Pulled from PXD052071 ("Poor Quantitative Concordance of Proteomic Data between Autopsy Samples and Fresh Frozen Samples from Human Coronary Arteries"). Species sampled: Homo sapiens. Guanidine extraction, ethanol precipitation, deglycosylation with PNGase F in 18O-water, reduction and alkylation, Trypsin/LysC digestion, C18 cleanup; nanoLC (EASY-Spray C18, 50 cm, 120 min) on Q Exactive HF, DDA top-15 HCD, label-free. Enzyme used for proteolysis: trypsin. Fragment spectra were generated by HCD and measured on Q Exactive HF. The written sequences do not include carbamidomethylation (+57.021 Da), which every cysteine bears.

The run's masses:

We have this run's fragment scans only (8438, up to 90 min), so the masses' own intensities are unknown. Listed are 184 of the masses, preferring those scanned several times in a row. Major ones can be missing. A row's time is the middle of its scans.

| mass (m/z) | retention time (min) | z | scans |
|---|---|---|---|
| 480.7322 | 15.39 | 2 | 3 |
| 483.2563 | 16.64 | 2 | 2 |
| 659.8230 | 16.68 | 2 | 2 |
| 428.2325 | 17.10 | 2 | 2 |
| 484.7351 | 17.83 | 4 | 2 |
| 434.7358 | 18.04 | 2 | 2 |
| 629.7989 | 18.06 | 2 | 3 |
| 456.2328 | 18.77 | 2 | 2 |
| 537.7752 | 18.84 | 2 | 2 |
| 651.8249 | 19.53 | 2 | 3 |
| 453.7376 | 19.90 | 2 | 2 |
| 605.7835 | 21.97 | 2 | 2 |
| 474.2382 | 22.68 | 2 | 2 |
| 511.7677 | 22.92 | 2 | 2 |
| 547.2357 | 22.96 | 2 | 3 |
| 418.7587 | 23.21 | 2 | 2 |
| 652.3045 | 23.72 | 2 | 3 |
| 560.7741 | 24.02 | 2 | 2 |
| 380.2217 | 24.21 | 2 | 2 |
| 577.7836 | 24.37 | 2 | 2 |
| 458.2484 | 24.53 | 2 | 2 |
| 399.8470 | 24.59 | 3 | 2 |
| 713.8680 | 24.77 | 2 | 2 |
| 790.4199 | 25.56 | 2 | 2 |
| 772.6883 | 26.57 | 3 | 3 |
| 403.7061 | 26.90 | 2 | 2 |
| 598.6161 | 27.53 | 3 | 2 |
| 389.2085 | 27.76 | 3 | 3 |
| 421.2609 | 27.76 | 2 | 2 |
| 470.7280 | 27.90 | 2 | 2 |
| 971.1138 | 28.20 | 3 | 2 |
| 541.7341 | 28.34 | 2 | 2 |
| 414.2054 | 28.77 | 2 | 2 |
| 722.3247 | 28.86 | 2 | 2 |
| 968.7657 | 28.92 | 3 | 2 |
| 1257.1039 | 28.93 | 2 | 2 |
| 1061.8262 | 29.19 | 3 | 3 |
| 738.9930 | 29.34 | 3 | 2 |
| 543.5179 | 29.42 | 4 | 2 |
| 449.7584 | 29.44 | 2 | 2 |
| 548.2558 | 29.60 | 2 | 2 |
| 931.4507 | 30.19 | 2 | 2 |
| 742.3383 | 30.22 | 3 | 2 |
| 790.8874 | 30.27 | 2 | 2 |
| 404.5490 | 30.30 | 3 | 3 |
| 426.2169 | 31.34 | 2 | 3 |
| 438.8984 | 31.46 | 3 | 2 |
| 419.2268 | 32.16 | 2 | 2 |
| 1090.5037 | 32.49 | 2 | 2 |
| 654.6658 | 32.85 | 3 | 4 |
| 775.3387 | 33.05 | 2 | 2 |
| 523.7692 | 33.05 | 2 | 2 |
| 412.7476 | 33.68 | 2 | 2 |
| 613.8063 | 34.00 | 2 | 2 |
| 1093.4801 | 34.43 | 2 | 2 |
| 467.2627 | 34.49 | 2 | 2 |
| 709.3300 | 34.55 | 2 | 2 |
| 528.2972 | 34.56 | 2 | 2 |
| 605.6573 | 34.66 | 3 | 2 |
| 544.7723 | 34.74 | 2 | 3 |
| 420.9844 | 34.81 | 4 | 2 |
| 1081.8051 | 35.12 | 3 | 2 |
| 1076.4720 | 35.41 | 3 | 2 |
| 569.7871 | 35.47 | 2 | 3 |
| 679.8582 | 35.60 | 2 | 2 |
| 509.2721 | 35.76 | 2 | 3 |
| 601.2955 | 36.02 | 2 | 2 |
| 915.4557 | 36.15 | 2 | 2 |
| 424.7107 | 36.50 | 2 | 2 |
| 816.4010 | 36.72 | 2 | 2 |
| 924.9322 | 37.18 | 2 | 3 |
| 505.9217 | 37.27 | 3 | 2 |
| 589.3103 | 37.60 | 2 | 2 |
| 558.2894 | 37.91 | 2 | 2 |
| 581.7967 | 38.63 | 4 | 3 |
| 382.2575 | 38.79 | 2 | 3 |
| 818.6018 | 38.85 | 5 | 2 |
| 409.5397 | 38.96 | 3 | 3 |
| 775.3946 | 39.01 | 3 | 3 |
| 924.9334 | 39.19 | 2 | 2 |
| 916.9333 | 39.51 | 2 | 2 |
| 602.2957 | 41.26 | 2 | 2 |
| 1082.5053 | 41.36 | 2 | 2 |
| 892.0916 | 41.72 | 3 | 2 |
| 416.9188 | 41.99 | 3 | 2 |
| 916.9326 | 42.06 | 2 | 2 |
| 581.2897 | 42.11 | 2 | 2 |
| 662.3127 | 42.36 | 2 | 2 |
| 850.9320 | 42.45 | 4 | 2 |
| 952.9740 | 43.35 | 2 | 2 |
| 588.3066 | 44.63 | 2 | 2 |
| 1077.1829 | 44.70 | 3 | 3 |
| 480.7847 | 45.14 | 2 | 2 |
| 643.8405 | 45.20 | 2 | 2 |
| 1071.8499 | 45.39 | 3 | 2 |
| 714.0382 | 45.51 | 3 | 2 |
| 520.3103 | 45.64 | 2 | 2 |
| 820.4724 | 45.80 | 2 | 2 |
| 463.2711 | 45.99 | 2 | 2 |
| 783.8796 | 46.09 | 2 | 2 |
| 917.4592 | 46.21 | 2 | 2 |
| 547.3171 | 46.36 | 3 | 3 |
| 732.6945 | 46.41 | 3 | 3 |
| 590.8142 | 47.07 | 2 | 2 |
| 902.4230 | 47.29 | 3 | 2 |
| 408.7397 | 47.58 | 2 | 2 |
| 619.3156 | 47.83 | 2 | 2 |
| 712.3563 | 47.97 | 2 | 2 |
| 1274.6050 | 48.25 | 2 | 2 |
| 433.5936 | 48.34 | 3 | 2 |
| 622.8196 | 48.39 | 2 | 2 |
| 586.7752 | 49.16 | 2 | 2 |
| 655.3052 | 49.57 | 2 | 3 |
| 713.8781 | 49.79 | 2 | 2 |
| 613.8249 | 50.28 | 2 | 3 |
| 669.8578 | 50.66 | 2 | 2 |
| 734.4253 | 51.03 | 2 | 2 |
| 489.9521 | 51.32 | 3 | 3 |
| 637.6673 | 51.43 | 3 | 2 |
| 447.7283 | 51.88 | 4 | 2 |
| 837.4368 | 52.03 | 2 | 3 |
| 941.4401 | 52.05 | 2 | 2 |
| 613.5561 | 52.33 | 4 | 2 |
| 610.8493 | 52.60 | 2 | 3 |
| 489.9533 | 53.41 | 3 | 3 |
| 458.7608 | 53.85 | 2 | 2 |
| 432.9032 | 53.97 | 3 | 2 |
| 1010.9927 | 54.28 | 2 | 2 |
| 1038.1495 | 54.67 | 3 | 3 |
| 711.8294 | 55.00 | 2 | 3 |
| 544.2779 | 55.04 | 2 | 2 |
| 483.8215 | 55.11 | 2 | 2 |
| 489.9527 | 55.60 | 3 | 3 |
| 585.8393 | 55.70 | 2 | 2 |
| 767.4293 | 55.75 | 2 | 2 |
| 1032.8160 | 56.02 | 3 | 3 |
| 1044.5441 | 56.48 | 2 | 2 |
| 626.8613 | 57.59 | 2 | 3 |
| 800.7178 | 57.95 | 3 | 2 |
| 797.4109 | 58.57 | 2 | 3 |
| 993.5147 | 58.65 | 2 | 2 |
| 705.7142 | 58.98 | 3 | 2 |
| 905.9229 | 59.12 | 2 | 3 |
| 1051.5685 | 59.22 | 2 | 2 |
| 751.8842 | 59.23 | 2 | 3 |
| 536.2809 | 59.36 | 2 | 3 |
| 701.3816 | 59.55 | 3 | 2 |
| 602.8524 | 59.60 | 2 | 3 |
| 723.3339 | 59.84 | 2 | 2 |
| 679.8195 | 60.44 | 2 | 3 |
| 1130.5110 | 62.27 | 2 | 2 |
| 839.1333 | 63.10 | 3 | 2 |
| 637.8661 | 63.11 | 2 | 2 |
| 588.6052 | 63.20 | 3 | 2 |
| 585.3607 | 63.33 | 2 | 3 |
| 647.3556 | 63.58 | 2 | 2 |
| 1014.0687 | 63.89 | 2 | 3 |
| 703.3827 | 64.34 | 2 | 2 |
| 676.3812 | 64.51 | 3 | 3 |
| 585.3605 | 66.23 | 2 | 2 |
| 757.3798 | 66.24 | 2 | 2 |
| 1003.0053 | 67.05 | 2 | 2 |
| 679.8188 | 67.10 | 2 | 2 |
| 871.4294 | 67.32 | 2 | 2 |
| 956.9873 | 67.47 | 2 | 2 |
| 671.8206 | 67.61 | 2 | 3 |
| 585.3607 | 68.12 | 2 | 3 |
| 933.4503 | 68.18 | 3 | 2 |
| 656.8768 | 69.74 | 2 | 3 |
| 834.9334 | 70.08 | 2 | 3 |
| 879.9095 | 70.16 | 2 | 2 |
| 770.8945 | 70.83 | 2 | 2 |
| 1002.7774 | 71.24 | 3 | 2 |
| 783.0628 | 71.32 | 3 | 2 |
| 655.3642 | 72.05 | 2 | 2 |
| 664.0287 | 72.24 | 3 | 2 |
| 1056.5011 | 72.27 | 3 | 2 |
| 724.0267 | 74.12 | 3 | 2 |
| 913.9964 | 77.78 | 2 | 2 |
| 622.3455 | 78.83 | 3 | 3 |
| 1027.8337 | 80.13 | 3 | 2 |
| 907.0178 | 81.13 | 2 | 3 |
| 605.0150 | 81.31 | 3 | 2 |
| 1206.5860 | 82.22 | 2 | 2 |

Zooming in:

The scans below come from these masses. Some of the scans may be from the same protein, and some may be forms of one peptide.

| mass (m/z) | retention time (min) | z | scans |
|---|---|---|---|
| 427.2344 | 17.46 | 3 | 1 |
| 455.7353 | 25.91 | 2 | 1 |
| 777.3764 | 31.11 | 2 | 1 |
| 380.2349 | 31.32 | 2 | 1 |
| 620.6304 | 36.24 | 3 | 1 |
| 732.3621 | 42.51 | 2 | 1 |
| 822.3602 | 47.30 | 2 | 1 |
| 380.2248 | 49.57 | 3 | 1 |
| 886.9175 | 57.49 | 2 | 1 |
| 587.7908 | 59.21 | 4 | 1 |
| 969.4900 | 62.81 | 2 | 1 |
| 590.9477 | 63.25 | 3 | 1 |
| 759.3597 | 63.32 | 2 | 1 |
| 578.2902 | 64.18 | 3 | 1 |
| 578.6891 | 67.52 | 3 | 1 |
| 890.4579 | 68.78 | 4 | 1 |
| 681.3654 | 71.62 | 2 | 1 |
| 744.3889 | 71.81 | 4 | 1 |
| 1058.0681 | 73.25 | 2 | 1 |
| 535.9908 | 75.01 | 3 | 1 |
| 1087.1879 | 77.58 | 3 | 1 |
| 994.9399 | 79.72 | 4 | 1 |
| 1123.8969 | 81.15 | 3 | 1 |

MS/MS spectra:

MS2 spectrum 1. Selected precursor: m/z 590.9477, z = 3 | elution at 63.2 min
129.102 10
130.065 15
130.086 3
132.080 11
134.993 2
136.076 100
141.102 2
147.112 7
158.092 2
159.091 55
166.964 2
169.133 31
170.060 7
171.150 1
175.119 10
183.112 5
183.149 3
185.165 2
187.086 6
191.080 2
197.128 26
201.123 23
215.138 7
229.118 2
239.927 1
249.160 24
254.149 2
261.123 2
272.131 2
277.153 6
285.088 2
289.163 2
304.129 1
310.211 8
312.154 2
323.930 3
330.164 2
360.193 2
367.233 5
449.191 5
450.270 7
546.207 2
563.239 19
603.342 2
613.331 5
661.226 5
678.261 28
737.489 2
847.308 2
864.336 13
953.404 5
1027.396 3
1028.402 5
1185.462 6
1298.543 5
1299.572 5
Annotated peaks: 175.119: y1 | 289.163: y2 | 449.191: y3 | 563.239: y4 | 678.261: y5 | 864.336: y6 | 1027.396: y7 | 1185.462: y9 | 1298.543: y10 | 277.153: b2 | 158.092: y1-NH3 | 272.131: y2-NH3 | 546.207: y4-NH3 | 661.226: y5-NH3 | 847.308: y6-NH3 | 249.160: a2 | 169.133: internal PV-CO | 197.128: internal PV | 261.123: internal YP | 310.211: internal PVL | 360.193: internal YPV | 367.233: internal PVLG | 136.076: imm Y | 159.091: imm W
What it could be: {"IYPVLGTYWDNCNR": 0.99}
From: Tubulointerstitial nephritis antigen-like (TINAGL1, Q9GZM7)

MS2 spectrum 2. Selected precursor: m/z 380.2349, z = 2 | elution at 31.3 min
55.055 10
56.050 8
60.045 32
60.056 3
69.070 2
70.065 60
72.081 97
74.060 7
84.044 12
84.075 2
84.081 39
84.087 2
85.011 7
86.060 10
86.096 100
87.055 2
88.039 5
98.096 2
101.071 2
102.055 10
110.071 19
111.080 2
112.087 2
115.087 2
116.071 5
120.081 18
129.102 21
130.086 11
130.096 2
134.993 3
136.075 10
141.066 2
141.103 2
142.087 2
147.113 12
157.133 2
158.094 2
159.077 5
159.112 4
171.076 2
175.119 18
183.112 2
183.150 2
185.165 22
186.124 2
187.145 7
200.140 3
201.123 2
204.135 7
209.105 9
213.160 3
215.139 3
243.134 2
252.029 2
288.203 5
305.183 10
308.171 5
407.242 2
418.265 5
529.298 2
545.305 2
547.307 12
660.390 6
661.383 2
Annotated peaks: 147.113: y1 | 204.135: y2 | 305.183: y3 | 418.265: y4 | 547.307: y5 | 660.390: y6 | 213.160: b2 | 129.102: y1-H2O | 130.086: y1-NH3 | 186.124: y2-H2O | 201.123: y4-NH3++ | 529.298: y5-H2O | 185.165: a2 | 141.066: internal TG-H2O | 159.077: internal TG | 187.145: internal LT-CO | 215.139: internal LT | 243.134: internal LE | 72.081: imm V | 74.060: imm T | 84.044: imm E-H2O | 84.081: imm K-NH3 | 86.096: imm L/I | 102.055: imm E
What it could be: {"VLELTGK": 0.99}
From: Glutamine amidotransferase-like class 1 domain-containing protein 3, mitochondrial (GATD3, P0DPI2)

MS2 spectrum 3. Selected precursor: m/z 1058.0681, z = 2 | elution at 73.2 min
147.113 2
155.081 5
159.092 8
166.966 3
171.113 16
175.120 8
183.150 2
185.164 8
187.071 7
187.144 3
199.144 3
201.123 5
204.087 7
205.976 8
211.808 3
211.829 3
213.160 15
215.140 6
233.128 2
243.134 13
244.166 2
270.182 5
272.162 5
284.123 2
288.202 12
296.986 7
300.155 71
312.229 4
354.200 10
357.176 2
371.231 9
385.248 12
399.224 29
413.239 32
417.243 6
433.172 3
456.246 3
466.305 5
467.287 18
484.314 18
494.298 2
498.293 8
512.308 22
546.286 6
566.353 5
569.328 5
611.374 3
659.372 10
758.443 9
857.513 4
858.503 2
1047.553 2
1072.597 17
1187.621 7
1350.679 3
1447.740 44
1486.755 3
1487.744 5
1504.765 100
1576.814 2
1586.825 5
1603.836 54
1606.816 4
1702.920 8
Annotated peaks: 175.120: y1 | 288.202: y2 | 417.243: y3 | 546.286: y4 | 659.372: y5 | 758.443: y6 | 857.513: y7 | 1072.597: y9 | 1187.621: y10 | 1350.679: y11 | 1447.740: y12 | 1504.765: y13 | 1603.836: y14 | 1702.920: y15 | 171.113: b2 | 300.155: b3 | 413.239: b4 | 512.308: b5 | 611.374: b6 | 1486.755: y13-H2O | 1487.744: y13-NH3 | 1586.825: y14-NH3 | 494.298: b5-H2O | 272.162: a3 | 484.314: a5 | 155.081: internal GP | 185.164: internal LV-CO | 187.071: internal GE | 199.144: internal VV | 201.123: internal TV | 213.160: internal LV | 215.140: internal EL-CO | 243.134: internal EL | 312.229: internal LVV | 399.224: internal GELV | 433.172: internal GPYD
What it could be: {"LGELVVGPYDNTVVLEELR": 0.99}
From: Collagen alpha-1(XII) chain (COL12A1, Q99715)

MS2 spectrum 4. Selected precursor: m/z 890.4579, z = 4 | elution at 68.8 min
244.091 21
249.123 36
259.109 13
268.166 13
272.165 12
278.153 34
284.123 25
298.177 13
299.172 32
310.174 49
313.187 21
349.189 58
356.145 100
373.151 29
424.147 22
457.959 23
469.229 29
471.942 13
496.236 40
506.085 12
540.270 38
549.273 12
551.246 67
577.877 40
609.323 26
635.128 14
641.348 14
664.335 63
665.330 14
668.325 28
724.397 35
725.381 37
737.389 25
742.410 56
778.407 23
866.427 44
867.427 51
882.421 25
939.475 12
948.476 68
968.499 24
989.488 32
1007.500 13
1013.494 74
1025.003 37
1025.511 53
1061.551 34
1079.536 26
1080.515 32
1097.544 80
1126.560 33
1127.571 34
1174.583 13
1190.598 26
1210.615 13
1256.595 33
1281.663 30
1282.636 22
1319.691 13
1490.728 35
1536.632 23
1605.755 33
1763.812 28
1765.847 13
Annotated peaks: 249.123: b2 | 742.410: b6 | 1190.598: b10 | 1127.571: b19++ | 1319.691: b23++ | 724.397: b6-H2O | 725.381: b6-NH3
What it could be: {"FTLRSHYDGIRSLAFHHSQSALLTASEDGTLK": 0.60}
From: Striatin-4 (STRN4, Q9NRL3), if the peptide is right

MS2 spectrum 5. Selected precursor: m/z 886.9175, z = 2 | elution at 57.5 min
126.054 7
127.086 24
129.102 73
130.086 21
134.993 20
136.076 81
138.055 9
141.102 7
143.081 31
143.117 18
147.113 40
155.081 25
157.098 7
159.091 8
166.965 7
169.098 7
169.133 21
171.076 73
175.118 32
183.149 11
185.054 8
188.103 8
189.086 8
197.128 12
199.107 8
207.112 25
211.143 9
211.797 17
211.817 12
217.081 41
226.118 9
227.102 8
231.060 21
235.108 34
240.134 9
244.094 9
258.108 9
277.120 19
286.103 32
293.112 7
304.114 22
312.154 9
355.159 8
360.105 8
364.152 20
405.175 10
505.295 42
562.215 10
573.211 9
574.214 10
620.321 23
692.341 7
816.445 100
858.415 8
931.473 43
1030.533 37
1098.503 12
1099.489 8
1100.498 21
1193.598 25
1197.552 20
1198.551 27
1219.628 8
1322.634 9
Annotated peaks: 147.113: y1 | 505.295: y5 | 620.321: y6 | 816.445: y8 | 931.473: y9 | 1030.533: y10 | 1193.598: y11 | 1322.634: y12 | 217.081: b2 | 304.114: b3 | 129.102: y1-H2O | 130.086: y1-NH3 | 286.103: b3-H2O | 562.215: b5-H2O | 189.086: a2 | 169.133: internal PV-CO | 197.128: internal PV | 207.112: internal SF-CO | 235.108: internal SF | 293.112: internal EY | 312.154: internal VDP | 136.076: imm Y
What it could be: {"TDSFEYVDPVDGTVTK": 0.99}
From: Phosphoglucomutase-like protein 5 (PGM5, Q15124)

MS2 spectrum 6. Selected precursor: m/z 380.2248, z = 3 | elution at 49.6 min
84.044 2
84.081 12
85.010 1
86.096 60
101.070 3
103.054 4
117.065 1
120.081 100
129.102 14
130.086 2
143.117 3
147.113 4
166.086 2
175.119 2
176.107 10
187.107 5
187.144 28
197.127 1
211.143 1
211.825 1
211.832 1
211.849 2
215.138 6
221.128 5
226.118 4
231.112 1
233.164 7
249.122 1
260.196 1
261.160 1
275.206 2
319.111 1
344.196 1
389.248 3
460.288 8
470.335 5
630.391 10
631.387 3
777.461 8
Annotated peaks: 147.113: y1 | 275.206: y2 | 389.248: y3 | 460.288: y4 | 630.391: y6 | 777.461: y7 | 249.122: b2 | 129.102: y1-H2O | 130.086: y1-NH3 | 231.112: b2-H2O | 344.196: b3-H2O | 221.128: a2 | 187.144: internal TL-CO | 197.127: internal TL-H2O | 215.138: internal TL | 233.164: internal LF-CO | 261.160: internal LF | 84.081: imm K-NH3 | 86.096: imm L/I | 120.081: imm F
What it could be: {"FTLFGIANKK": 0.99}
From: Tenascin-X (TNXB, P22105)

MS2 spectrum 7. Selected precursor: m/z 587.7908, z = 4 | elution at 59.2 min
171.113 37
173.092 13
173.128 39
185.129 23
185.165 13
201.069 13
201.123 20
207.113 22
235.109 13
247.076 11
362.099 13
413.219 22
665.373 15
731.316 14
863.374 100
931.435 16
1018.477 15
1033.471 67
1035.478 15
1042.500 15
Annotated peaks: 413.219: y3 | 207.113: y3++ | 863.374: y7 | 1033.471: y9 | 185.129: b2 | 731.316: b6 | 931.435: b8 | 171.113: internal IG | 173.092: internal TA | 173.128: internal VT-CO | 201.123: internal VT | 247.076: internal DM
What it could be: {"ALCDRDVTVTAIGIGDMFHEK": 0.90}
From: Collagen alpha-2(VI) chain (COL6A2, P12110)

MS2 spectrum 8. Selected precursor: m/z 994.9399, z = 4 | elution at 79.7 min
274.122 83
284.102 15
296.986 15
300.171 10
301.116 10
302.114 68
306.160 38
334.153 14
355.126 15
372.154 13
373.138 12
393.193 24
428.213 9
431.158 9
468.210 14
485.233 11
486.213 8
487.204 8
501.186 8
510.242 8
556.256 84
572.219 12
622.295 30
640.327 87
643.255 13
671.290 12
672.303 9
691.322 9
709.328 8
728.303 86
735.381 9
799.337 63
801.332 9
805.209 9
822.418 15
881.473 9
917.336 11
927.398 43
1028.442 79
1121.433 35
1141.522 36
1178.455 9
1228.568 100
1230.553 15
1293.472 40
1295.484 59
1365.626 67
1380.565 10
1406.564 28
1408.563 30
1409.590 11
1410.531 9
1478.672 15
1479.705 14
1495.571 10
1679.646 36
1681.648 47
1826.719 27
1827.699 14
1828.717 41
Annotated peaks: 306.160: y2 | 393.193: y3 | 556.256: y4 | 671.290: y5 | 728.303: y6 | 799.337: y7 | 927.398: y8 | 1028.442: y9 | 1141.522: y10 | 1228.568: y11 | 1365.626: y12 | 302.114: b2 | 431.158: b3 | 917.336: b7 | 1121.433: b9 | 1178.455: b10 | 1293.472: b11 | 1406.564: b12 | 1679.646: b15 | 1826.719: b16 | 284.102: b2-H2O | 274.122: a2 | 300.171: internal WL | 301.116: internal GNE | 334.153: internal FW | 372.154: internal GNEA | 428.213: internal NEAL
What it could be: {"DWEDYAHGFGN[Deamidated]ISGEFWLGNEALHSLTQAGDYSMR at M+2": 0.90}
From: Tenascin-X (TNXB, P22105)

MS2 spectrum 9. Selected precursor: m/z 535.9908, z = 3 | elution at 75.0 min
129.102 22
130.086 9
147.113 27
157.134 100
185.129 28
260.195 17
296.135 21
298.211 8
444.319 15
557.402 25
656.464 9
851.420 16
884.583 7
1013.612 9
Annotated peaks: 147.113: y1 | 260.195: y2 | 444.319: y4 | 557.402: y5 | 656.464: y6 | 884.583: y8 | 1013.612: y9 | 185.129: b2 | 851.420: b8 | 129.102: y1-H2O | 130.086: y1-NH3 | 157.134: a2 | 296.135: internal TGH | 298.211: internal LAL
What it could be: {"ALTGHLEEVVLALLK": 0.99}
From: Annexin A1 (ANXA1, P04083)

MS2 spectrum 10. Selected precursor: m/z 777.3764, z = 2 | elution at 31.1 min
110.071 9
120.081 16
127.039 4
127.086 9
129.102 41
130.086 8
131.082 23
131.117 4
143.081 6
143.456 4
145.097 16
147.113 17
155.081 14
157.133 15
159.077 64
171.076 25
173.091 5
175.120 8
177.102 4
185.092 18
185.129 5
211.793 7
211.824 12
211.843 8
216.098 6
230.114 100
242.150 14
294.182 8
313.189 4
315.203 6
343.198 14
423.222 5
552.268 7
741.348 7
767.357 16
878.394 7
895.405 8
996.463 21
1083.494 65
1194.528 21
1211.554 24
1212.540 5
Annotated peaks: 147.113: y1 | 294.182: y2 | 423.222: y3 | 552.268: y4 | 767.357: y6 | 996.463: y8 | 1083.494: y9 | 1211.554: y10 | 159.077: b2 | 230.114: b3 | 343.198: b4 | 129.102: y1-H2O | 130.086: y1-NH3 | 878.394: y7-NH3 | 1194.528: y10-NH3 | 131.082: a2 | 315.203: a4 | 143.081: internal AA | 157.133: internal AL-CO | 185.129: internal AL | 216.098: internal QS | 242.150: internal LQ | 313.189: internal ALQ | 120.081: imm F
What it could be: {"SAALQSTQSQEEFK": 0.99}
From: Axin interactor, dorsalization-associated protein (AIDA, Q96BJ3)

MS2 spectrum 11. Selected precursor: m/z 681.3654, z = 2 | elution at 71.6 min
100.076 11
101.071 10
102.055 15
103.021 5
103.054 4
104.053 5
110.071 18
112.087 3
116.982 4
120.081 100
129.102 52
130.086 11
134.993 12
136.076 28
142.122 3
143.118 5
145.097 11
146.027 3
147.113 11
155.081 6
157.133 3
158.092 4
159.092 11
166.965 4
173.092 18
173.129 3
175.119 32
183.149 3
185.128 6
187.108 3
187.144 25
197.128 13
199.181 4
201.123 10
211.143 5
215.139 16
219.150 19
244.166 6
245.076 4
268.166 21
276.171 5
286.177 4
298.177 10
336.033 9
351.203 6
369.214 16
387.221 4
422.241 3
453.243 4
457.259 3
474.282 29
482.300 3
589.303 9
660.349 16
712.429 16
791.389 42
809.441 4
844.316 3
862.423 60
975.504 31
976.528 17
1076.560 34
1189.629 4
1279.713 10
Annotated peaks: 175.119: y1 | 474.282: y3 | 589.303: y4 | 660.349: y5 | 791.389: y6 | 862.423: y7 | 975.504: y8 | 1076.560: y9 | 1189.629: y10 | 173.092: b2 | 286.177: b3 | 387.221: b4 | 158.092: y1-NH3 | 457.259: y3-NH3 | 155.081: b2-H2O | 268.166: b3-H2O | 369.214: b4-H2O | 482.300: b5-H2O | 145.097: a2 | 157.133: internal LA-CO | 185.128: internal LA | 187.144: internal TL-CO | 197.128: internal TL-H2O | 215.139: internal TL | 104.053: imm M | 112.087: imm R-NH3 | 159.092: imm W
What it could be: {"ATLTLAMADWLR": 0.99}
From: Synemin (SYNM, O15061)

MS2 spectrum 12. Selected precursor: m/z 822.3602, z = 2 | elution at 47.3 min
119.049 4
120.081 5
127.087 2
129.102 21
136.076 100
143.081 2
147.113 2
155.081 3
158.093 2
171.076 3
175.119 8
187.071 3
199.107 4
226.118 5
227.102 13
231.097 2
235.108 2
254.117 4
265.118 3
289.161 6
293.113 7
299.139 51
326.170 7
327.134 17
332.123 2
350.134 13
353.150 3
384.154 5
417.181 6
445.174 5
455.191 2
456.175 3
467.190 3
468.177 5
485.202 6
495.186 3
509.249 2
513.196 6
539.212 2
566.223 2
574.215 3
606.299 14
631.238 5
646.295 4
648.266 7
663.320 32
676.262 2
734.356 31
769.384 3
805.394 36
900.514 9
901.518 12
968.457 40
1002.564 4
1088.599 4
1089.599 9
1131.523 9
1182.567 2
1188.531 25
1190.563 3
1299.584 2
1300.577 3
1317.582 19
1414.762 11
Annotated peaks: 175.119: y1 | 289.161: y3 | 509.249: y5 | 606.299: y6 | 663.320: y7 | 734.356: y8 | 805.394: y9 | 968.457: y10 | 1131.523: y11 | 1188.531: y12 | 1317.582: y13 | 327.134: b2 | 456.175: b3 | 513.196: b4 | 676.262: b5 | 158.093: y1-NH3 | 646.295: y7-NH3 | 1299.584: y13-H2O | 495.186: b4-H2O | 299.139: a2 | 485.202: a4 | 648.266: a5 | 127.087: internal GP-CO | 143.081: internal AA | 155.081: internal GP | 187.071: internal EG | 226.118: internal AGP | 235.108: internal YA | 265.118: internal YE-CO | 293.113: internal YE | 332.123: internal YEG-H2O | 350.134: internal YEG | 384.154: internal GYY | 455.191: internal GYYA | 136.076: imm Y | 1300.577: y13-H2O M+1
What it could be: {"YYEGYYAAGPGYGGR": 0.99}
From: Lipoma-preferred partner (LPP, Q93052)

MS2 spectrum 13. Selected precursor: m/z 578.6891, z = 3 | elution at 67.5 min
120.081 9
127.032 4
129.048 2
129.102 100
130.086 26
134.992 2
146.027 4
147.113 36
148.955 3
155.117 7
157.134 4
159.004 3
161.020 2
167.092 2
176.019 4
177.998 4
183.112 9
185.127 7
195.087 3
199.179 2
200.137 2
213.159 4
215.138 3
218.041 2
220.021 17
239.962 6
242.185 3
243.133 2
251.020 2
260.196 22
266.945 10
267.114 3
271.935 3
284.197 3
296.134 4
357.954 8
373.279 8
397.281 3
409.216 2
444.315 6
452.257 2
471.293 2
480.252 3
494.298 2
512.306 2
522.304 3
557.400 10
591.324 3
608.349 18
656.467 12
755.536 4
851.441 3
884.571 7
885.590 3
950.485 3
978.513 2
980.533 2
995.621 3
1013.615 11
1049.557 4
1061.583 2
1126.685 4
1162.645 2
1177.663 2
Compared with scan 9, this peptide measures about 128.09 Da heavier. Shared peaks include that scan's y1, y2, y4, y5, y6, y8 and y9.
Annotated peaks: 147.113: y1 | 260.196: y2 | 373.279: y3 | 444.315: y4 | 557.400: y5 | 656.467: y6 | 755.536: y7 | 884.571: y8 | 1013.615: y9 | 512.306: y14+++ | 200.137: b2 | 471.293: b5 | 608.349: b6 | 1177.663: b11 | 129.102: y1-H2O | 130.086: y1-NH3 | 242.185: y2-H2O | 995.621: y9-H2O | 183.112: b2-NH3 | 591.324: b6-NH3 | 157.134: internal AL-CO | 167.092: internal GH-CO | 185.127: internal AL | 195.087: internal GH | 213.159: internal VL | 215.138: internal LT | 243.133: internal LE | 284.197: internal VLA | 296.134: internal TGH | 397.281: internal VLAL | 409.216: internal LTGH
What it could be: {"KALTGHLEEVVLALLK": 0.99}
From: Annexin A1 (ANXA1, P04083)

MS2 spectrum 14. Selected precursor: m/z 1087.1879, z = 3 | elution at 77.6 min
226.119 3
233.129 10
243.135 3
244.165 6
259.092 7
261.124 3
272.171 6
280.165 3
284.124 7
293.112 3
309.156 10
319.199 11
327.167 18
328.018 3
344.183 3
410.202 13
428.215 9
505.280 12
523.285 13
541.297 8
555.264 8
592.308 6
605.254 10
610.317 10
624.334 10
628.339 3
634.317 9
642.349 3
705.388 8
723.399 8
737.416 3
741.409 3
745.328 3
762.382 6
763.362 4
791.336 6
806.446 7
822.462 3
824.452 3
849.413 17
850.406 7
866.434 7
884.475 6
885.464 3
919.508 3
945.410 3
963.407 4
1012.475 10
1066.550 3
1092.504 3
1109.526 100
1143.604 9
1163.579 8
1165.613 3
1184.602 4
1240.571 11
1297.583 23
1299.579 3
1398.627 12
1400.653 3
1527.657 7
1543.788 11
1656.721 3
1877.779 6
Annotated peaks: 319.199: y3 | 505.280: y4 | 634.317: y5 | 762.382: y6 | 849.413: y7 | 1012.475: y8 | 1109.526: y9 | 555.264: y9++ | 1240.571: y10 | 1297.583: y11 | 1398.627: y12 | 1527.657: y13 | 1656.721: y14 | 628.339: b6 | 741.409: b7 | 309.156: y5-NH3++ | 1092.504: y9-NH3 | 280.165: b3-H2O | 610.317: b6-H2O | 723.399: b7-H2O | 824.452: b8-H2O | 233.129: internal PY-CO | 243.135: internal IE | 259.092: internal EE | 261.124: internal PY | 293.112: internal YE | 327.167: internal PTQ | 344.183: internal TIE | 428.215: internal PTQT | 541.297: internal PTQTI | 605.254: internal PYSQE | 642.349: internal PTQTIT | 791.336: internal PYSQEW
What it could be: {"SLPTQTITIELWGYEETGMPYSQEWTAK": 0.99}
From: Sushi domain-containing protein 2 (SUSD2, Q9UGT4)

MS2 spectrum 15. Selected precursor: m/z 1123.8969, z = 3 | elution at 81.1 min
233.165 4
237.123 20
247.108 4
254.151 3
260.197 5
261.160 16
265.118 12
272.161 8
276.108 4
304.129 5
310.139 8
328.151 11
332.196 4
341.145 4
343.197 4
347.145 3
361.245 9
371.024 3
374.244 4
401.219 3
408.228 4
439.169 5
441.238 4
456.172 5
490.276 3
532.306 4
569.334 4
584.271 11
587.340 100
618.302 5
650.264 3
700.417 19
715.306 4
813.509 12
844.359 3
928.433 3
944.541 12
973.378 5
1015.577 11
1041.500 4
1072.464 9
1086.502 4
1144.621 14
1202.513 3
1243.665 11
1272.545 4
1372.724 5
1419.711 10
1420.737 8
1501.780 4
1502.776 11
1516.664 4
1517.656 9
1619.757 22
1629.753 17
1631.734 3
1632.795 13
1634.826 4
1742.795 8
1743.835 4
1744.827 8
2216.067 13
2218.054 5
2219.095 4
Annotated peaks: 260.197: y2 | 361.245: y3 | 490.276: y4 | 587.340: y5 | 700.417: y6 | 813.509: y7 | 944.541: y8 | 1015.577: y9 | 1144.621: y10 | 1243.665: y11 | 1372.724: y12 | 1501.780: y13 | 1632.795: y14 | 2216.067: y19 | 265.118: b2 | 569.334: y5-H2O | 247.108: b2-H2O | 304.129: b3-H2O | 237.123: a2 | 233.165: internal LF-CO | 261.160: internal LF | 272.161: internal SAL | 332.196: internal ALF | 341.145: internal PDQ | 343.197: internal ASAL | 374.244: internal LFI | 456.172: internal PDQD | 715.306: internal PDQDKM | 1502.776: y13 M+1
What it could be: {"YTGN[Deamidated]ASALFILPDQDKMEEVEAMLLPETLK at M+2": 0.75, "YTGNASALFILPDQDKMEEVEAMLLPETLK at M+3": 0.15}
Either deamidation, or the instrument picked a heavier isotope.
From: Alpha-1-antichymotrypsin (SERPINA3, P01011)

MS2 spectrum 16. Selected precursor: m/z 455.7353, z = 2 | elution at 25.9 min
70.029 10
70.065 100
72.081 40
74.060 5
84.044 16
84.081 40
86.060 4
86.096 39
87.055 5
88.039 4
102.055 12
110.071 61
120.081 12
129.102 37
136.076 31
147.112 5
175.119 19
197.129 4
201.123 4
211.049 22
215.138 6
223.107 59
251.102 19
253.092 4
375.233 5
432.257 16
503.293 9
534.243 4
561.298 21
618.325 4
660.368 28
Annotated peaks: 175.119: y1 | 432.257: y4 | 561.298: y5 | 660.368: y6 | 251.102: b2 | 223.107: a2 | 72.081: imm V | 84.044: imm E-H2O | 102.055: imm E | 136.076: imm Y
What it could be: {"SYVESVAR": 0.99}
From: Tensin-1 (TNS1, Q9HBL0)

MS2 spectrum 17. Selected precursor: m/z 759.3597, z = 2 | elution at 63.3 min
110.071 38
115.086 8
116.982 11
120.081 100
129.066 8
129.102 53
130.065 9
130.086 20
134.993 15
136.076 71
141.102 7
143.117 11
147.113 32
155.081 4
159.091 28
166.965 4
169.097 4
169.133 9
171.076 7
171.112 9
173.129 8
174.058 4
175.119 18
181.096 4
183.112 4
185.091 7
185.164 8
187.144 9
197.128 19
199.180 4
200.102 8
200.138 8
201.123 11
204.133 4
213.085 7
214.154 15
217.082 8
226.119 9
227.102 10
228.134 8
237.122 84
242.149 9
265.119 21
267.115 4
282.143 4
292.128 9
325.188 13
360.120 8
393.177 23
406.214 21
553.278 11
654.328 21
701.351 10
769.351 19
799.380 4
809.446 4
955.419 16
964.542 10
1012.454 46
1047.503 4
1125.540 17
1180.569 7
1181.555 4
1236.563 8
Annotated peaks: 147.113: y1 | 406.214: y3 | 553.278: y4 | 654.328: y5 | 769.351: y6 | 1012.454: y8 | 1125.540: y9 | 265.119: b2 | 393.177: b3 | 129.102: y1-H2O | 130.086: y1-NH3 | 1236.563: y10-NH3 | 237.122: a2 | 143.117: internal IG-CO | 171.112: internal IG | 214.154: internal QI-CO | 217.082: internal DT | 242.149: internal QI | 292.128: internal YQ | 120.081: imm F | 136.076: imm Y | 159.091: imm W
What it could be: {"TYQIGWDTFCVK": 0.99}
From: Collagen alpha-1(XII) chain (COL12A1, Q99715)

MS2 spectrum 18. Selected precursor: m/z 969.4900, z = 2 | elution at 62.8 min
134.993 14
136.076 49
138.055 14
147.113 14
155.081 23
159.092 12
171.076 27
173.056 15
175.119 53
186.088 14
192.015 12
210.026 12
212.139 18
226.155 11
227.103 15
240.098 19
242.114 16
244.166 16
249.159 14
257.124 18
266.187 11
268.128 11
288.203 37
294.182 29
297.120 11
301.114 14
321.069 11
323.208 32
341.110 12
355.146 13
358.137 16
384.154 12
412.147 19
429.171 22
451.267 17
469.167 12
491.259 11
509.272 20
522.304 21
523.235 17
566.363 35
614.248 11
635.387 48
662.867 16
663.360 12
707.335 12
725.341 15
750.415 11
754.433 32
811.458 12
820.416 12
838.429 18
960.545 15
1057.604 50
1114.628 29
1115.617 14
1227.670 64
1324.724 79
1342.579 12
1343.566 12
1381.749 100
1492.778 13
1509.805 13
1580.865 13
Annotated peaks: 175.119: y1 | 288.203: y2 | 451.267: y3 | 522.304: y4 | 635.387: y5 | 750.415: y6 | 960.545: y8 | 1057.604: y9 | 1114.628: y10 | 1227.670: y11 | 1324.724: y12 | 662.867: y12++ | 1381.749: y13 | 1509.805: y14 | 173.056: b2 | 301.114: b3 | 358.137: b4 | 429.171: b5 | 614.248: b7 | 1492.778: y14-NH3 | 341.110: b4-NH3 | 412.147: b5-NH3 | 155.081: internal GP | 171.076: internal P[Oxidation]G | 186.088: internal QG | 257.124: internal QGA | 268.128: internal GPP[Oxidation] | 136.076: imm Y
What it could be: {"GDQGAQGPP[Oxidation]GPPLDLAYLR": 0.90}
From: Collagen alpha-1(XV) chain (COL15A1, P39059)

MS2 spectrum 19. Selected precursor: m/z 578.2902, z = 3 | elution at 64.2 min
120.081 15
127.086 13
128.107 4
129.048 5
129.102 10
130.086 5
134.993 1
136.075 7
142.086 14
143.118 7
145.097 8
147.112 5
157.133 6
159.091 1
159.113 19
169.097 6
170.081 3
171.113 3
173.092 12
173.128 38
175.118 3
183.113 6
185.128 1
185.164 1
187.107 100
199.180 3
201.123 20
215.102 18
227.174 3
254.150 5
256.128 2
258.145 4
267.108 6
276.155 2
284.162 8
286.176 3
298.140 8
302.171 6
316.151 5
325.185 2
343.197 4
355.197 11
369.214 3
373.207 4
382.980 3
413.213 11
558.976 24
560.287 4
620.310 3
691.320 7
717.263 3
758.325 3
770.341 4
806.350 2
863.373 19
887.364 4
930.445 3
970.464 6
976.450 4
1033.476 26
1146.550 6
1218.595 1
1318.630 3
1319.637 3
Compared with scan 7, the neutral mass is about 615.29 Da lighter. The peaks in common include that scan's y3, y7 and y9. Moved by the same mass: that scan's b8 to 316.151 (b3 here).
Annotated peaks: 147.112: y1 | 276.155: y2 | 413.213: y3 | 560.287: y4 | 691.320: y5 | 806.350: y6 | 863.373: y7 | 976.450: y8 | 1033.476: y9 | 1146.550: y10 | 1318.630: y12 | 215.102: b2 | 316.151: b3 | 129.102: y1-H2O | 130.086: y1-NH3 | 258.145: y2-H2O | 298.140: b3-H2O | 187.107: a2 | 143.118: internal IG-CO | 145.097: internal TA-CO | 157.133: internal AI-CO | 171.113: internal IG | 173.092: internal TA | 173.128: internal VT-CO | 183.113: internal VT-H2O | 185.128: internal AI | 201.123: internal VT | 267.108: internal HE | 284.162: internal TVT-H2O | 286.176: internal TAI | 302.171: internal TVT | 343.197: internal TAIG | 373.207: internal TVTA | 120.081: imm F | 1319.637: y12 M+1
What it could be: {"DVTVTAIGIGDMFHEK": 0.99}
From: Collagen alpha-2(VI) chain (COL6A2, P12110)

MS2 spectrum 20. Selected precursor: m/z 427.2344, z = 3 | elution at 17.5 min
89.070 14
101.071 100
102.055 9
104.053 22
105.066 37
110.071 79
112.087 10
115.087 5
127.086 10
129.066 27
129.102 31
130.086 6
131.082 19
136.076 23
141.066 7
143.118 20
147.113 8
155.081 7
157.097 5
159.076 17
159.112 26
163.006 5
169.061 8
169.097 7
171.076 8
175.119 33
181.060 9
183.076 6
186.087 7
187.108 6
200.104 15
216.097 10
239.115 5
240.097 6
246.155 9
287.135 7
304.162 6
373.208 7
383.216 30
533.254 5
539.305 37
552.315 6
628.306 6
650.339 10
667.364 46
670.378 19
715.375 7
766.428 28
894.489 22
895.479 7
Annotated peaks: 175.119: y1 | 246.155: y2 | 383.216: y3 | 539.305: y5 | 667.364: y6 | 766.428: y7 | 894.489: y8 | 187.108: b2 | 650.339: y6-NH3 | 169.097: b2-H2O | 159.112: a2 | 287.135: internal SAQ | 101.071: imm Q | 110.071: imm H | 112.087: imm R-NH3
What it could be: {"VSAQQVQGVHAR": 0.99}
From: Secreted phosphoprotein 24 (SPP2, Q13103)

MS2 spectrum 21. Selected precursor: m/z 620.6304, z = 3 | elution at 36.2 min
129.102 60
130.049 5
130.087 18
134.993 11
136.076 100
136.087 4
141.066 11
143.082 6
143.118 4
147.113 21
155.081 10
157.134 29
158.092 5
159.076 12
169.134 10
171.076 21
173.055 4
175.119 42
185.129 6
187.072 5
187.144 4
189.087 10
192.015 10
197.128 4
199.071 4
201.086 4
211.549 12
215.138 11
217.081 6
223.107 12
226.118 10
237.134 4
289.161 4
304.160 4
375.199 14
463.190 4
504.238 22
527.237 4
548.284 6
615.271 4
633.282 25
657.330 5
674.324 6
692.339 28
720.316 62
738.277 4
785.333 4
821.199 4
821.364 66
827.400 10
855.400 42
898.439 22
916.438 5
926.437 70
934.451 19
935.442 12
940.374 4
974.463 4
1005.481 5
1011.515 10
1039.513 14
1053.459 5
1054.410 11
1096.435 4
Annotated peaks: 175.119: y1 | 304.160: y2 | 375.199: y3 | 504.238: y4 | 633.282: y5 | 720.316: y6 | 821.364: y7 | 934.451: y8 | 1005.481: y9 | 548.284: b4 | 692.339: b6 | 855.400: b7 | 926.437: b8 | 1039.513: b9 | 158.092: y1-NH3 | 615.271: y5-H2O | 916.438: y8-H2O | 674.324: b6-H2O | 827.400: a7 | 898.439: a8 | 157.134: internal AL-CO | 159.076: internal EG-CO | 171.076: internal TS-H2O | 185.129: internal AL | 187.072: internal EG | 187.144: internal LT-CO | 189.087: internal TS | 197.128: internal LT-H2O | 199.071: internal SE-H2O | 201.086: internal EA | 215.138: internal LT | 217.081: internal SE | 136.076: imm Y
What it could be: {"VRYEGSYALTSEEAER": 0.99}
From: Caveolae-associated protein 2 (CAVIN2, O95810)

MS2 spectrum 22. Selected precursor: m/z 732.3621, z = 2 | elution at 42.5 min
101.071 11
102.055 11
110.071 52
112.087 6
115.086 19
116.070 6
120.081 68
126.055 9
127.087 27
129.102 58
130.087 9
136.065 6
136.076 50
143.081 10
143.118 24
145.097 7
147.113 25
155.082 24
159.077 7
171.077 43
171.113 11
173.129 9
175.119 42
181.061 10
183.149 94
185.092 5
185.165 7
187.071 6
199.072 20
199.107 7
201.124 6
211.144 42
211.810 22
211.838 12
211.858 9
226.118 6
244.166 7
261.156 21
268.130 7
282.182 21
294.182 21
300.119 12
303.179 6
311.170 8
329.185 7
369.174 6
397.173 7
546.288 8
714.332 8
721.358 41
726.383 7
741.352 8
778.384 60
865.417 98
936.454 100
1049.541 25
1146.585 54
Annotated peaks: 175.119: y1 | 303.179: y2 | 721.358: y6 | 778.384: y7 | 865.417: y8 | 936.454: y9 | 1049.541: y10 | 1146.585: y11 | 199.072: b2-H2O | 300.119: b3-H2O | 397.173: b4-H2O | 102.055: a1 | 127.087: internal GP-CO | 155.082: internal GP | 159.077: internal AS | 171.113: internal TP-CO | 183.149: internal PL-CO | 185.092: internal PS | 199.107: internal TP | 211.144: internal PL | 282.182: internal PLA | 101.071: imm Q | 112.087: imm R-NH3 | 120.081: imm F
What it could be: {"ESTPLASGPSSFQR": 0.99}
From: Smoothelin (SMTN, P53814)

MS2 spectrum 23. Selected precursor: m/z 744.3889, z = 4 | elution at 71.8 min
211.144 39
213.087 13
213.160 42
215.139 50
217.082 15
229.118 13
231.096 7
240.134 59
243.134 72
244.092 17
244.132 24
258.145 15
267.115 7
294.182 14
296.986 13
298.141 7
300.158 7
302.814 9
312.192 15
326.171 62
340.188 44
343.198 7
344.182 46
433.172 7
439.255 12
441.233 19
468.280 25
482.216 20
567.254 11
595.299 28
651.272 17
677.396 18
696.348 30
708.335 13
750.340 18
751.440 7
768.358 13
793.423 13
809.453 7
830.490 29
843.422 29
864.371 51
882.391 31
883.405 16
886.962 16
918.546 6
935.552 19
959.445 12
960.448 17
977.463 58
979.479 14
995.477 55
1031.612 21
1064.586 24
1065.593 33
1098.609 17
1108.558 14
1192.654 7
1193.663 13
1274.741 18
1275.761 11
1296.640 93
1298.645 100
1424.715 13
Annotated peaks: 482.216: y3 | 595.299: y4 | 696.348: y5 | 843.422: y6 | 1296.640: y10 | 1424.715: y11 | 217.082: b2 | 768.358: b7 | 882.391: b8 | 995.477: b9 | 1108.558: b10 | 793.423: b21+++ | 298.141: b3-H2O | 651.272: b6-H2O | 750.340: b7-H2O | 864.371: b8-H2O | 977.463: b9-H2O | 294.182: internal ITP-H2O | 312.192: internal ITP | 340.188: internal PLE | 441.233: internal TPLE | 468.280: internal PLEK
What it could be: {"ESVTDHVNLITPLEKPLQN[Deamidated]FTLCFR at M+2": 0.60, "ESVTDHVNLITPLEKPLQ[Deamidated]NFTLCFR at M+2": 0.25}
From: Serum amyloid P-component (APCS, P02743)

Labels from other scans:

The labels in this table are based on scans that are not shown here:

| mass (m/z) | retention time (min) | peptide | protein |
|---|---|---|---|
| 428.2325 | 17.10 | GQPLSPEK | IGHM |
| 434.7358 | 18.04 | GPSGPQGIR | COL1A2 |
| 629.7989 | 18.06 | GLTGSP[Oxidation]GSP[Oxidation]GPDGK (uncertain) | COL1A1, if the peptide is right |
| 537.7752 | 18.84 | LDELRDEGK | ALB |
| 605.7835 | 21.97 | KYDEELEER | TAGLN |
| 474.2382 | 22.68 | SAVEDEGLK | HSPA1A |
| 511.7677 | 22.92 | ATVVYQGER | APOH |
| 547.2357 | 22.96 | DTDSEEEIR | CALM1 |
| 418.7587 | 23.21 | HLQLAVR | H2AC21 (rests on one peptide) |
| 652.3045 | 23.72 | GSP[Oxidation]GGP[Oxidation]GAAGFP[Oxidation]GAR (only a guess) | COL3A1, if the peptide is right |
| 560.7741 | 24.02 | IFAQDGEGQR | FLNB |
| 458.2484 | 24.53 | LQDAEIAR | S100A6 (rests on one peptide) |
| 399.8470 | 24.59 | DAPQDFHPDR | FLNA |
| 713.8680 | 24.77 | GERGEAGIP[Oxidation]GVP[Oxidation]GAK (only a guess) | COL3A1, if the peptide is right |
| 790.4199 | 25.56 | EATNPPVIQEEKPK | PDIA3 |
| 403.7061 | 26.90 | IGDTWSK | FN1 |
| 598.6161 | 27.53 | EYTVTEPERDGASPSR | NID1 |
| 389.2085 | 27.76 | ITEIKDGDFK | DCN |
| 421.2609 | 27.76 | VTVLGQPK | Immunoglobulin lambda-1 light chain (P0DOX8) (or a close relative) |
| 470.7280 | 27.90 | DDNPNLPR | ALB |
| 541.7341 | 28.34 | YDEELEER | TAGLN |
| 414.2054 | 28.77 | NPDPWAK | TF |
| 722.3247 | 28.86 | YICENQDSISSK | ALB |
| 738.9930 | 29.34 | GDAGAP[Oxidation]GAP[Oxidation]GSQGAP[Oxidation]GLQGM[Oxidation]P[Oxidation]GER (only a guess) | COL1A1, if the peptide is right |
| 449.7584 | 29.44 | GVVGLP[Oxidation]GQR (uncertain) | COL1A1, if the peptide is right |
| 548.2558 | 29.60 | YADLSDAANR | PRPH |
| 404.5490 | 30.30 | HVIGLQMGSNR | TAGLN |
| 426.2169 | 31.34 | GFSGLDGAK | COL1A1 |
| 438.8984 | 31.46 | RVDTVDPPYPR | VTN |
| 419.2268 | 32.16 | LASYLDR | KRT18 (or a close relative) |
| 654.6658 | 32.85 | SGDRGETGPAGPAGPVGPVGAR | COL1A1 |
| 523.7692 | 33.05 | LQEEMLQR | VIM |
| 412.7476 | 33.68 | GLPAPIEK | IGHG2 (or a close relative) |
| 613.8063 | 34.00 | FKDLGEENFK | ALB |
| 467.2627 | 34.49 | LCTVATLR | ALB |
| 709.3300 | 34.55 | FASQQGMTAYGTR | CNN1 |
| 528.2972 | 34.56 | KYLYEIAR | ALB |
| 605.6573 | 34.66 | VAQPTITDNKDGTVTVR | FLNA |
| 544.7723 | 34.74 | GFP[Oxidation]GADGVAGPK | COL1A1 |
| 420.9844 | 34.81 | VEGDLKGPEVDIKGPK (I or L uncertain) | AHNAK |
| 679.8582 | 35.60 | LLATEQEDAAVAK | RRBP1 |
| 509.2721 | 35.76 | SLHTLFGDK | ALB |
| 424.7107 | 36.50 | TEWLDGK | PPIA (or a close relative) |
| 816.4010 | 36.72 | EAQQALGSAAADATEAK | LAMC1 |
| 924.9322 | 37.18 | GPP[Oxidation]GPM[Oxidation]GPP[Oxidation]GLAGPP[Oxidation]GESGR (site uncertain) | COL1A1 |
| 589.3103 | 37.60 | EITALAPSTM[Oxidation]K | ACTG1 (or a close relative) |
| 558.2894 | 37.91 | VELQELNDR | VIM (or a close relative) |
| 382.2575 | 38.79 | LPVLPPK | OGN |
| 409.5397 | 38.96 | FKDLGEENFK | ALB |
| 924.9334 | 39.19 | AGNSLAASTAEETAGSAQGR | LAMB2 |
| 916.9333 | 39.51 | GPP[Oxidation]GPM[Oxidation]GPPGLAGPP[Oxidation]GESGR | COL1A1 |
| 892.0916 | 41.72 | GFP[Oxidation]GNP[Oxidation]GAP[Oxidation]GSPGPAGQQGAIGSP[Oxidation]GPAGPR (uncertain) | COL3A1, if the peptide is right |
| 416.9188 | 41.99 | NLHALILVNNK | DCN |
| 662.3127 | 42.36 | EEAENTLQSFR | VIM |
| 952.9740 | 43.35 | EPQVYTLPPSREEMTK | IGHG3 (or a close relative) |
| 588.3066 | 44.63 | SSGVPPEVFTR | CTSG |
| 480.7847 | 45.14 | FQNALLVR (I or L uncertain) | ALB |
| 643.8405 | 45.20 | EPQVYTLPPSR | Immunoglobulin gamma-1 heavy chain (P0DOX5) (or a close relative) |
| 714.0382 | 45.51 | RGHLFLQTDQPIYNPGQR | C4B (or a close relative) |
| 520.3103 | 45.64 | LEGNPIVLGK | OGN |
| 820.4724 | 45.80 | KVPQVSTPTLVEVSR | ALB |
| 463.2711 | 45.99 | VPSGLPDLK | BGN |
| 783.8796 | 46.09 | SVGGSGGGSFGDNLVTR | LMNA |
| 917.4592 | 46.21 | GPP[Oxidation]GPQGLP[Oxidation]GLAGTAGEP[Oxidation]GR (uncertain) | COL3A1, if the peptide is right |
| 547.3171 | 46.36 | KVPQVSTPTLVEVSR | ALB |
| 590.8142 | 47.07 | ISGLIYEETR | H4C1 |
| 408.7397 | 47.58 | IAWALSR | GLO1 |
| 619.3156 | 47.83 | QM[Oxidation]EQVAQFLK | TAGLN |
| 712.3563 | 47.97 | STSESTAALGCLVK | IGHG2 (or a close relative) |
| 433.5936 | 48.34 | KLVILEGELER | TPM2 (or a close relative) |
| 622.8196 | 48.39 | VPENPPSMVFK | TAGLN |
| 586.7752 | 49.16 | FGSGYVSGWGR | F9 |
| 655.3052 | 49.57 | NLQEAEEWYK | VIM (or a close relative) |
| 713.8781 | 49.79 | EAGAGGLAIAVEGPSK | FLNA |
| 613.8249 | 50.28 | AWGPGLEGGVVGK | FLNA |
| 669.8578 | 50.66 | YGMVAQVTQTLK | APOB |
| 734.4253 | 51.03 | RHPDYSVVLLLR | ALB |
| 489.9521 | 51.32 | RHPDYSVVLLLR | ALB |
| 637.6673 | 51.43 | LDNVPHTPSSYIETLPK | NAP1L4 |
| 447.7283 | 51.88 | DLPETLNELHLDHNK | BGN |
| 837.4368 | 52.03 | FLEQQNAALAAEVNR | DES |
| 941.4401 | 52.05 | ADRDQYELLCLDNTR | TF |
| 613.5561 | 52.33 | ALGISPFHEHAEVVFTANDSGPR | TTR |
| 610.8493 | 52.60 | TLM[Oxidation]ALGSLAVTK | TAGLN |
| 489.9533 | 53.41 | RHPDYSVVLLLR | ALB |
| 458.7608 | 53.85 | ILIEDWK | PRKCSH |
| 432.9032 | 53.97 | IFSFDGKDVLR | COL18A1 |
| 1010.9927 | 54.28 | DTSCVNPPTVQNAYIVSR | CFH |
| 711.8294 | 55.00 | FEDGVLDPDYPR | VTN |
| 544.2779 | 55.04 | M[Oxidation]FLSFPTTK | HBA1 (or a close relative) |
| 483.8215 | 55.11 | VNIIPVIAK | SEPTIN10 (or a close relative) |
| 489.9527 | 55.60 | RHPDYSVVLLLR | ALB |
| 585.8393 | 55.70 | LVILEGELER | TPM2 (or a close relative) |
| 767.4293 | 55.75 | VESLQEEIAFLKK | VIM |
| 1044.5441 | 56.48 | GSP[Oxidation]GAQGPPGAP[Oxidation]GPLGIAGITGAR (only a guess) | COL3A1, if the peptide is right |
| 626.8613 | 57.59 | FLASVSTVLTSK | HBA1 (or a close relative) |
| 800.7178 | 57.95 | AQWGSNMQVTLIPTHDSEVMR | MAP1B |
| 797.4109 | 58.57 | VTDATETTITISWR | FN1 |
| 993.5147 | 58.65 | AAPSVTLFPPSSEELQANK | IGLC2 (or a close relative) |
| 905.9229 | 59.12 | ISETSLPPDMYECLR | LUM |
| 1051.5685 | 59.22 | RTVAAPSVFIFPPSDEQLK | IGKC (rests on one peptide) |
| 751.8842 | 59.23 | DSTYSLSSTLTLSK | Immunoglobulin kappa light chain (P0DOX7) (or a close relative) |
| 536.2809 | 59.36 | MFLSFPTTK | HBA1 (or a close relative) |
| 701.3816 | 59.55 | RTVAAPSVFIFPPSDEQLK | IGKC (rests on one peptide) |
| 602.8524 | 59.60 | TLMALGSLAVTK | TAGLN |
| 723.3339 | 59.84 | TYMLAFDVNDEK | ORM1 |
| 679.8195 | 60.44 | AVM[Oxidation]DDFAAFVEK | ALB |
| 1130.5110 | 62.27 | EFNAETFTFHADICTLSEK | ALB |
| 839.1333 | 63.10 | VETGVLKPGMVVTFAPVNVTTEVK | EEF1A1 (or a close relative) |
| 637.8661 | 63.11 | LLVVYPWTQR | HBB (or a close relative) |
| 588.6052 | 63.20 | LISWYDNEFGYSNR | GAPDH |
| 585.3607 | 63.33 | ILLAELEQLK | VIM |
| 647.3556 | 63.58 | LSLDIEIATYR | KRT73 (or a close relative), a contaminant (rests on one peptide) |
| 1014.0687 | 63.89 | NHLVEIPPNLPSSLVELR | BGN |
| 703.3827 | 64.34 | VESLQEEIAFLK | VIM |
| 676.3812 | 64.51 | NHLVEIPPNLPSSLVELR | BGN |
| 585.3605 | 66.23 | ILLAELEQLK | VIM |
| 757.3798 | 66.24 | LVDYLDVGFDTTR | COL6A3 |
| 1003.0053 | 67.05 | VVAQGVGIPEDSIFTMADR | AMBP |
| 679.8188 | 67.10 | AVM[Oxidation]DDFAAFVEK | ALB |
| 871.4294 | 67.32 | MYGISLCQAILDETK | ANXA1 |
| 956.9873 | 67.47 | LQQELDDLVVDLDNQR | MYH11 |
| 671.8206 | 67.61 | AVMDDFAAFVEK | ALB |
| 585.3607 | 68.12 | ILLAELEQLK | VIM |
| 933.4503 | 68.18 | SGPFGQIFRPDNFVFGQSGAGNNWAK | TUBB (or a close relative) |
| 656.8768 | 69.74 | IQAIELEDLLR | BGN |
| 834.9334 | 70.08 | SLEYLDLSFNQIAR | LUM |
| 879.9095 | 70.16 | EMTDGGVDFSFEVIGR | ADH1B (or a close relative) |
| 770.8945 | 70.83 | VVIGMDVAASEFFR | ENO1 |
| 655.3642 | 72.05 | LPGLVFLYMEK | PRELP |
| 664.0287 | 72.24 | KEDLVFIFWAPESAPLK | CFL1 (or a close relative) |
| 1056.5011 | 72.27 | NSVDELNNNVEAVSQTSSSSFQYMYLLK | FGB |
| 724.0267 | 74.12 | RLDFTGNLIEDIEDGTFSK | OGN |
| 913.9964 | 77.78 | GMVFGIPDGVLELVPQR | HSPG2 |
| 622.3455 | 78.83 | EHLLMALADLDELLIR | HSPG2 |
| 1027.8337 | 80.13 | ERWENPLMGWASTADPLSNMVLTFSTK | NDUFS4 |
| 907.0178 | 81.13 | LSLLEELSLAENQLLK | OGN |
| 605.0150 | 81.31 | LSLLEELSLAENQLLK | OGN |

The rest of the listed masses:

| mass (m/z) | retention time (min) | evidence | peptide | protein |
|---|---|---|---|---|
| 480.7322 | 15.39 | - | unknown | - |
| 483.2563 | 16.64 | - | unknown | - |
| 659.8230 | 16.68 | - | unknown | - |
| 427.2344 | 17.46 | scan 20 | VSAQQVQGVHAR | SPP2 |
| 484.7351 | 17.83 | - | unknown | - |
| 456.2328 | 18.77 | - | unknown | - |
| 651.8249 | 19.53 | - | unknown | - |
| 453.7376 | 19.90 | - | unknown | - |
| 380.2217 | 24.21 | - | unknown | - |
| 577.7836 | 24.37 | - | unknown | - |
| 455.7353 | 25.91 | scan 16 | SYVESVAR | TNS1 |
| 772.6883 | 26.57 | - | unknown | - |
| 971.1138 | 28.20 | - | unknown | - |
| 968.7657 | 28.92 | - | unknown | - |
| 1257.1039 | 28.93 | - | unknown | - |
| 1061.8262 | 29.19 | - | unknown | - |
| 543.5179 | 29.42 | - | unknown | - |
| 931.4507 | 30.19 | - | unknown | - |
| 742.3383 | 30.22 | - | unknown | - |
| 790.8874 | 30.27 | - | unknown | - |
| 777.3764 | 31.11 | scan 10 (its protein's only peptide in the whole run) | SAALQSTQSQEEFK | AIDA (rests on one peptide) |
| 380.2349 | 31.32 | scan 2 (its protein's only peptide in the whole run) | VLELTGK | GATD3 (rests on one peptide) |
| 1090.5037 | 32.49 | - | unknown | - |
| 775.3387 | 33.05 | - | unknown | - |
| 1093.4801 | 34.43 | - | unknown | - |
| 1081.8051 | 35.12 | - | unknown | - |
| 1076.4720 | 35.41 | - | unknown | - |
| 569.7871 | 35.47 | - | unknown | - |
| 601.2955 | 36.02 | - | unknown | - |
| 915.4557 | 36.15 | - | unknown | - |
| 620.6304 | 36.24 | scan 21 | VRYEGSYALTSEEAER | CAVIN2 |
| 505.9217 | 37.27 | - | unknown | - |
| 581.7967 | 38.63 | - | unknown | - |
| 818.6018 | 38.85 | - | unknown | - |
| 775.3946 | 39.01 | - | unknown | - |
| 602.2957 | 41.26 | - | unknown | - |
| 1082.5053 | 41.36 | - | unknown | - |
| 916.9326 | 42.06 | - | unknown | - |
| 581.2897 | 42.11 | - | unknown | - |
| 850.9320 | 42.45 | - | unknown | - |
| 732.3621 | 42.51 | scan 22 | ESTPLASGPSSFQR | SMTN |
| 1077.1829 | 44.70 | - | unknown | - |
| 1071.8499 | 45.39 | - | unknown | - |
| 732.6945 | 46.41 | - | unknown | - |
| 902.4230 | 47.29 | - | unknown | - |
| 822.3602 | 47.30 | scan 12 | YYEGYYAAGPGYGGR | LPP |
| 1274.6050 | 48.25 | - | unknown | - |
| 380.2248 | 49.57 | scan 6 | FTLFGIANKK | TNXB |
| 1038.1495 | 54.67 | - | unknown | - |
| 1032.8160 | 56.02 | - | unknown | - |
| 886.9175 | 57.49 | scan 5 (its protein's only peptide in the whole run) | TDSFEYVDPVDGTVTK | PGM5 (rests on one peptide) |
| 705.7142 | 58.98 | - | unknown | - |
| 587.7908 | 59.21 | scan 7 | ALCDRDVTVTAIGIGDMFHEK | COL6A2 |
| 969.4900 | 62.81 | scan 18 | GDQGAQGPP[Oxidation]GPPLDLAYLR | COL15A1 |
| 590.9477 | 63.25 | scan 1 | IYPVLGTYWDNCNR | TINAGL1 |
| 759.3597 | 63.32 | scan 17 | TYQIGWDTFCVK | COL12A1 |
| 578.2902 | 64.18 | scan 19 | DVTVTAIGIGDMFHEK | COL6A2 |
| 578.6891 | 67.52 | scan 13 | KALTGHLEEVVLALLK | ANXA1 |
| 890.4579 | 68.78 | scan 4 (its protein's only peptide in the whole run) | FTLRSHYDGIRSLAFHHSQSALLTASEDGTLK (uncertain) | STRN4, if the peptide is right (rests on one peptide) |
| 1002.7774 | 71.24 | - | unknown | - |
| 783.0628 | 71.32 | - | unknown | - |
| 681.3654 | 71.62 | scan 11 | ATLTLAMADWLR | SYNM |
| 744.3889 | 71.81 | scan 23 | ESVTDHVNLITPLEKPLQN[Deamidated]FTLCFR at M+2 (uncertain) | APCS |
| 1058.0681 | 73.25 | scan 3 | LGELVVGPYDNTVVLEELR | COL12A1 |
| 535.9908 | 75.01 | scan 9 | ALTGHLEEVVLALLK | ANXA1 |
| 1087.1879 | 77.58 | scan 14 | SLPTQTITIELWGYEETGMPYSQEWTAK | SUSD2 |
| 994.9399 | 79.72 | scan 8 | DWEDYAHGFGN[Deamidated]ISGEFWLGNEALHSLTQAGDYSMR at M+2 | TNXB |
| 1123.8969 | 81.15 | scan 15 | YTGN[Deamidated]ASALFILPDQDKMEEVEAMLLPETLK at M+2 (uncertain) | SERPINA3 |
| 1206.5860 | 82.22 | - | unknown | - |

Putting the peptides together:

- Scans 3 and 17: 2 peptides of Collagen alpha-1(XII) chain (COL12A1, Q99715). These scans cover residues 1130-1148 and 2212-2223 of its 3063 residues.
- Scans 6 and 8: 2 peptides of Tenascin-X (TNXB, P22105). These scans cover residues 1225-1234 and 4085-4119 of its 4244 residues.
- Scans 7 and 19: 2 peptides of Collagen alpha-2(VI) chain (COL6A2, P12110). These scans cover residues 746-766 of its 1019 residues.
- Scans 9 and 13: 2 peptides of Annexin A1 (ANXA1, P04083). These scans cover residues 98-113 of its 346 residues.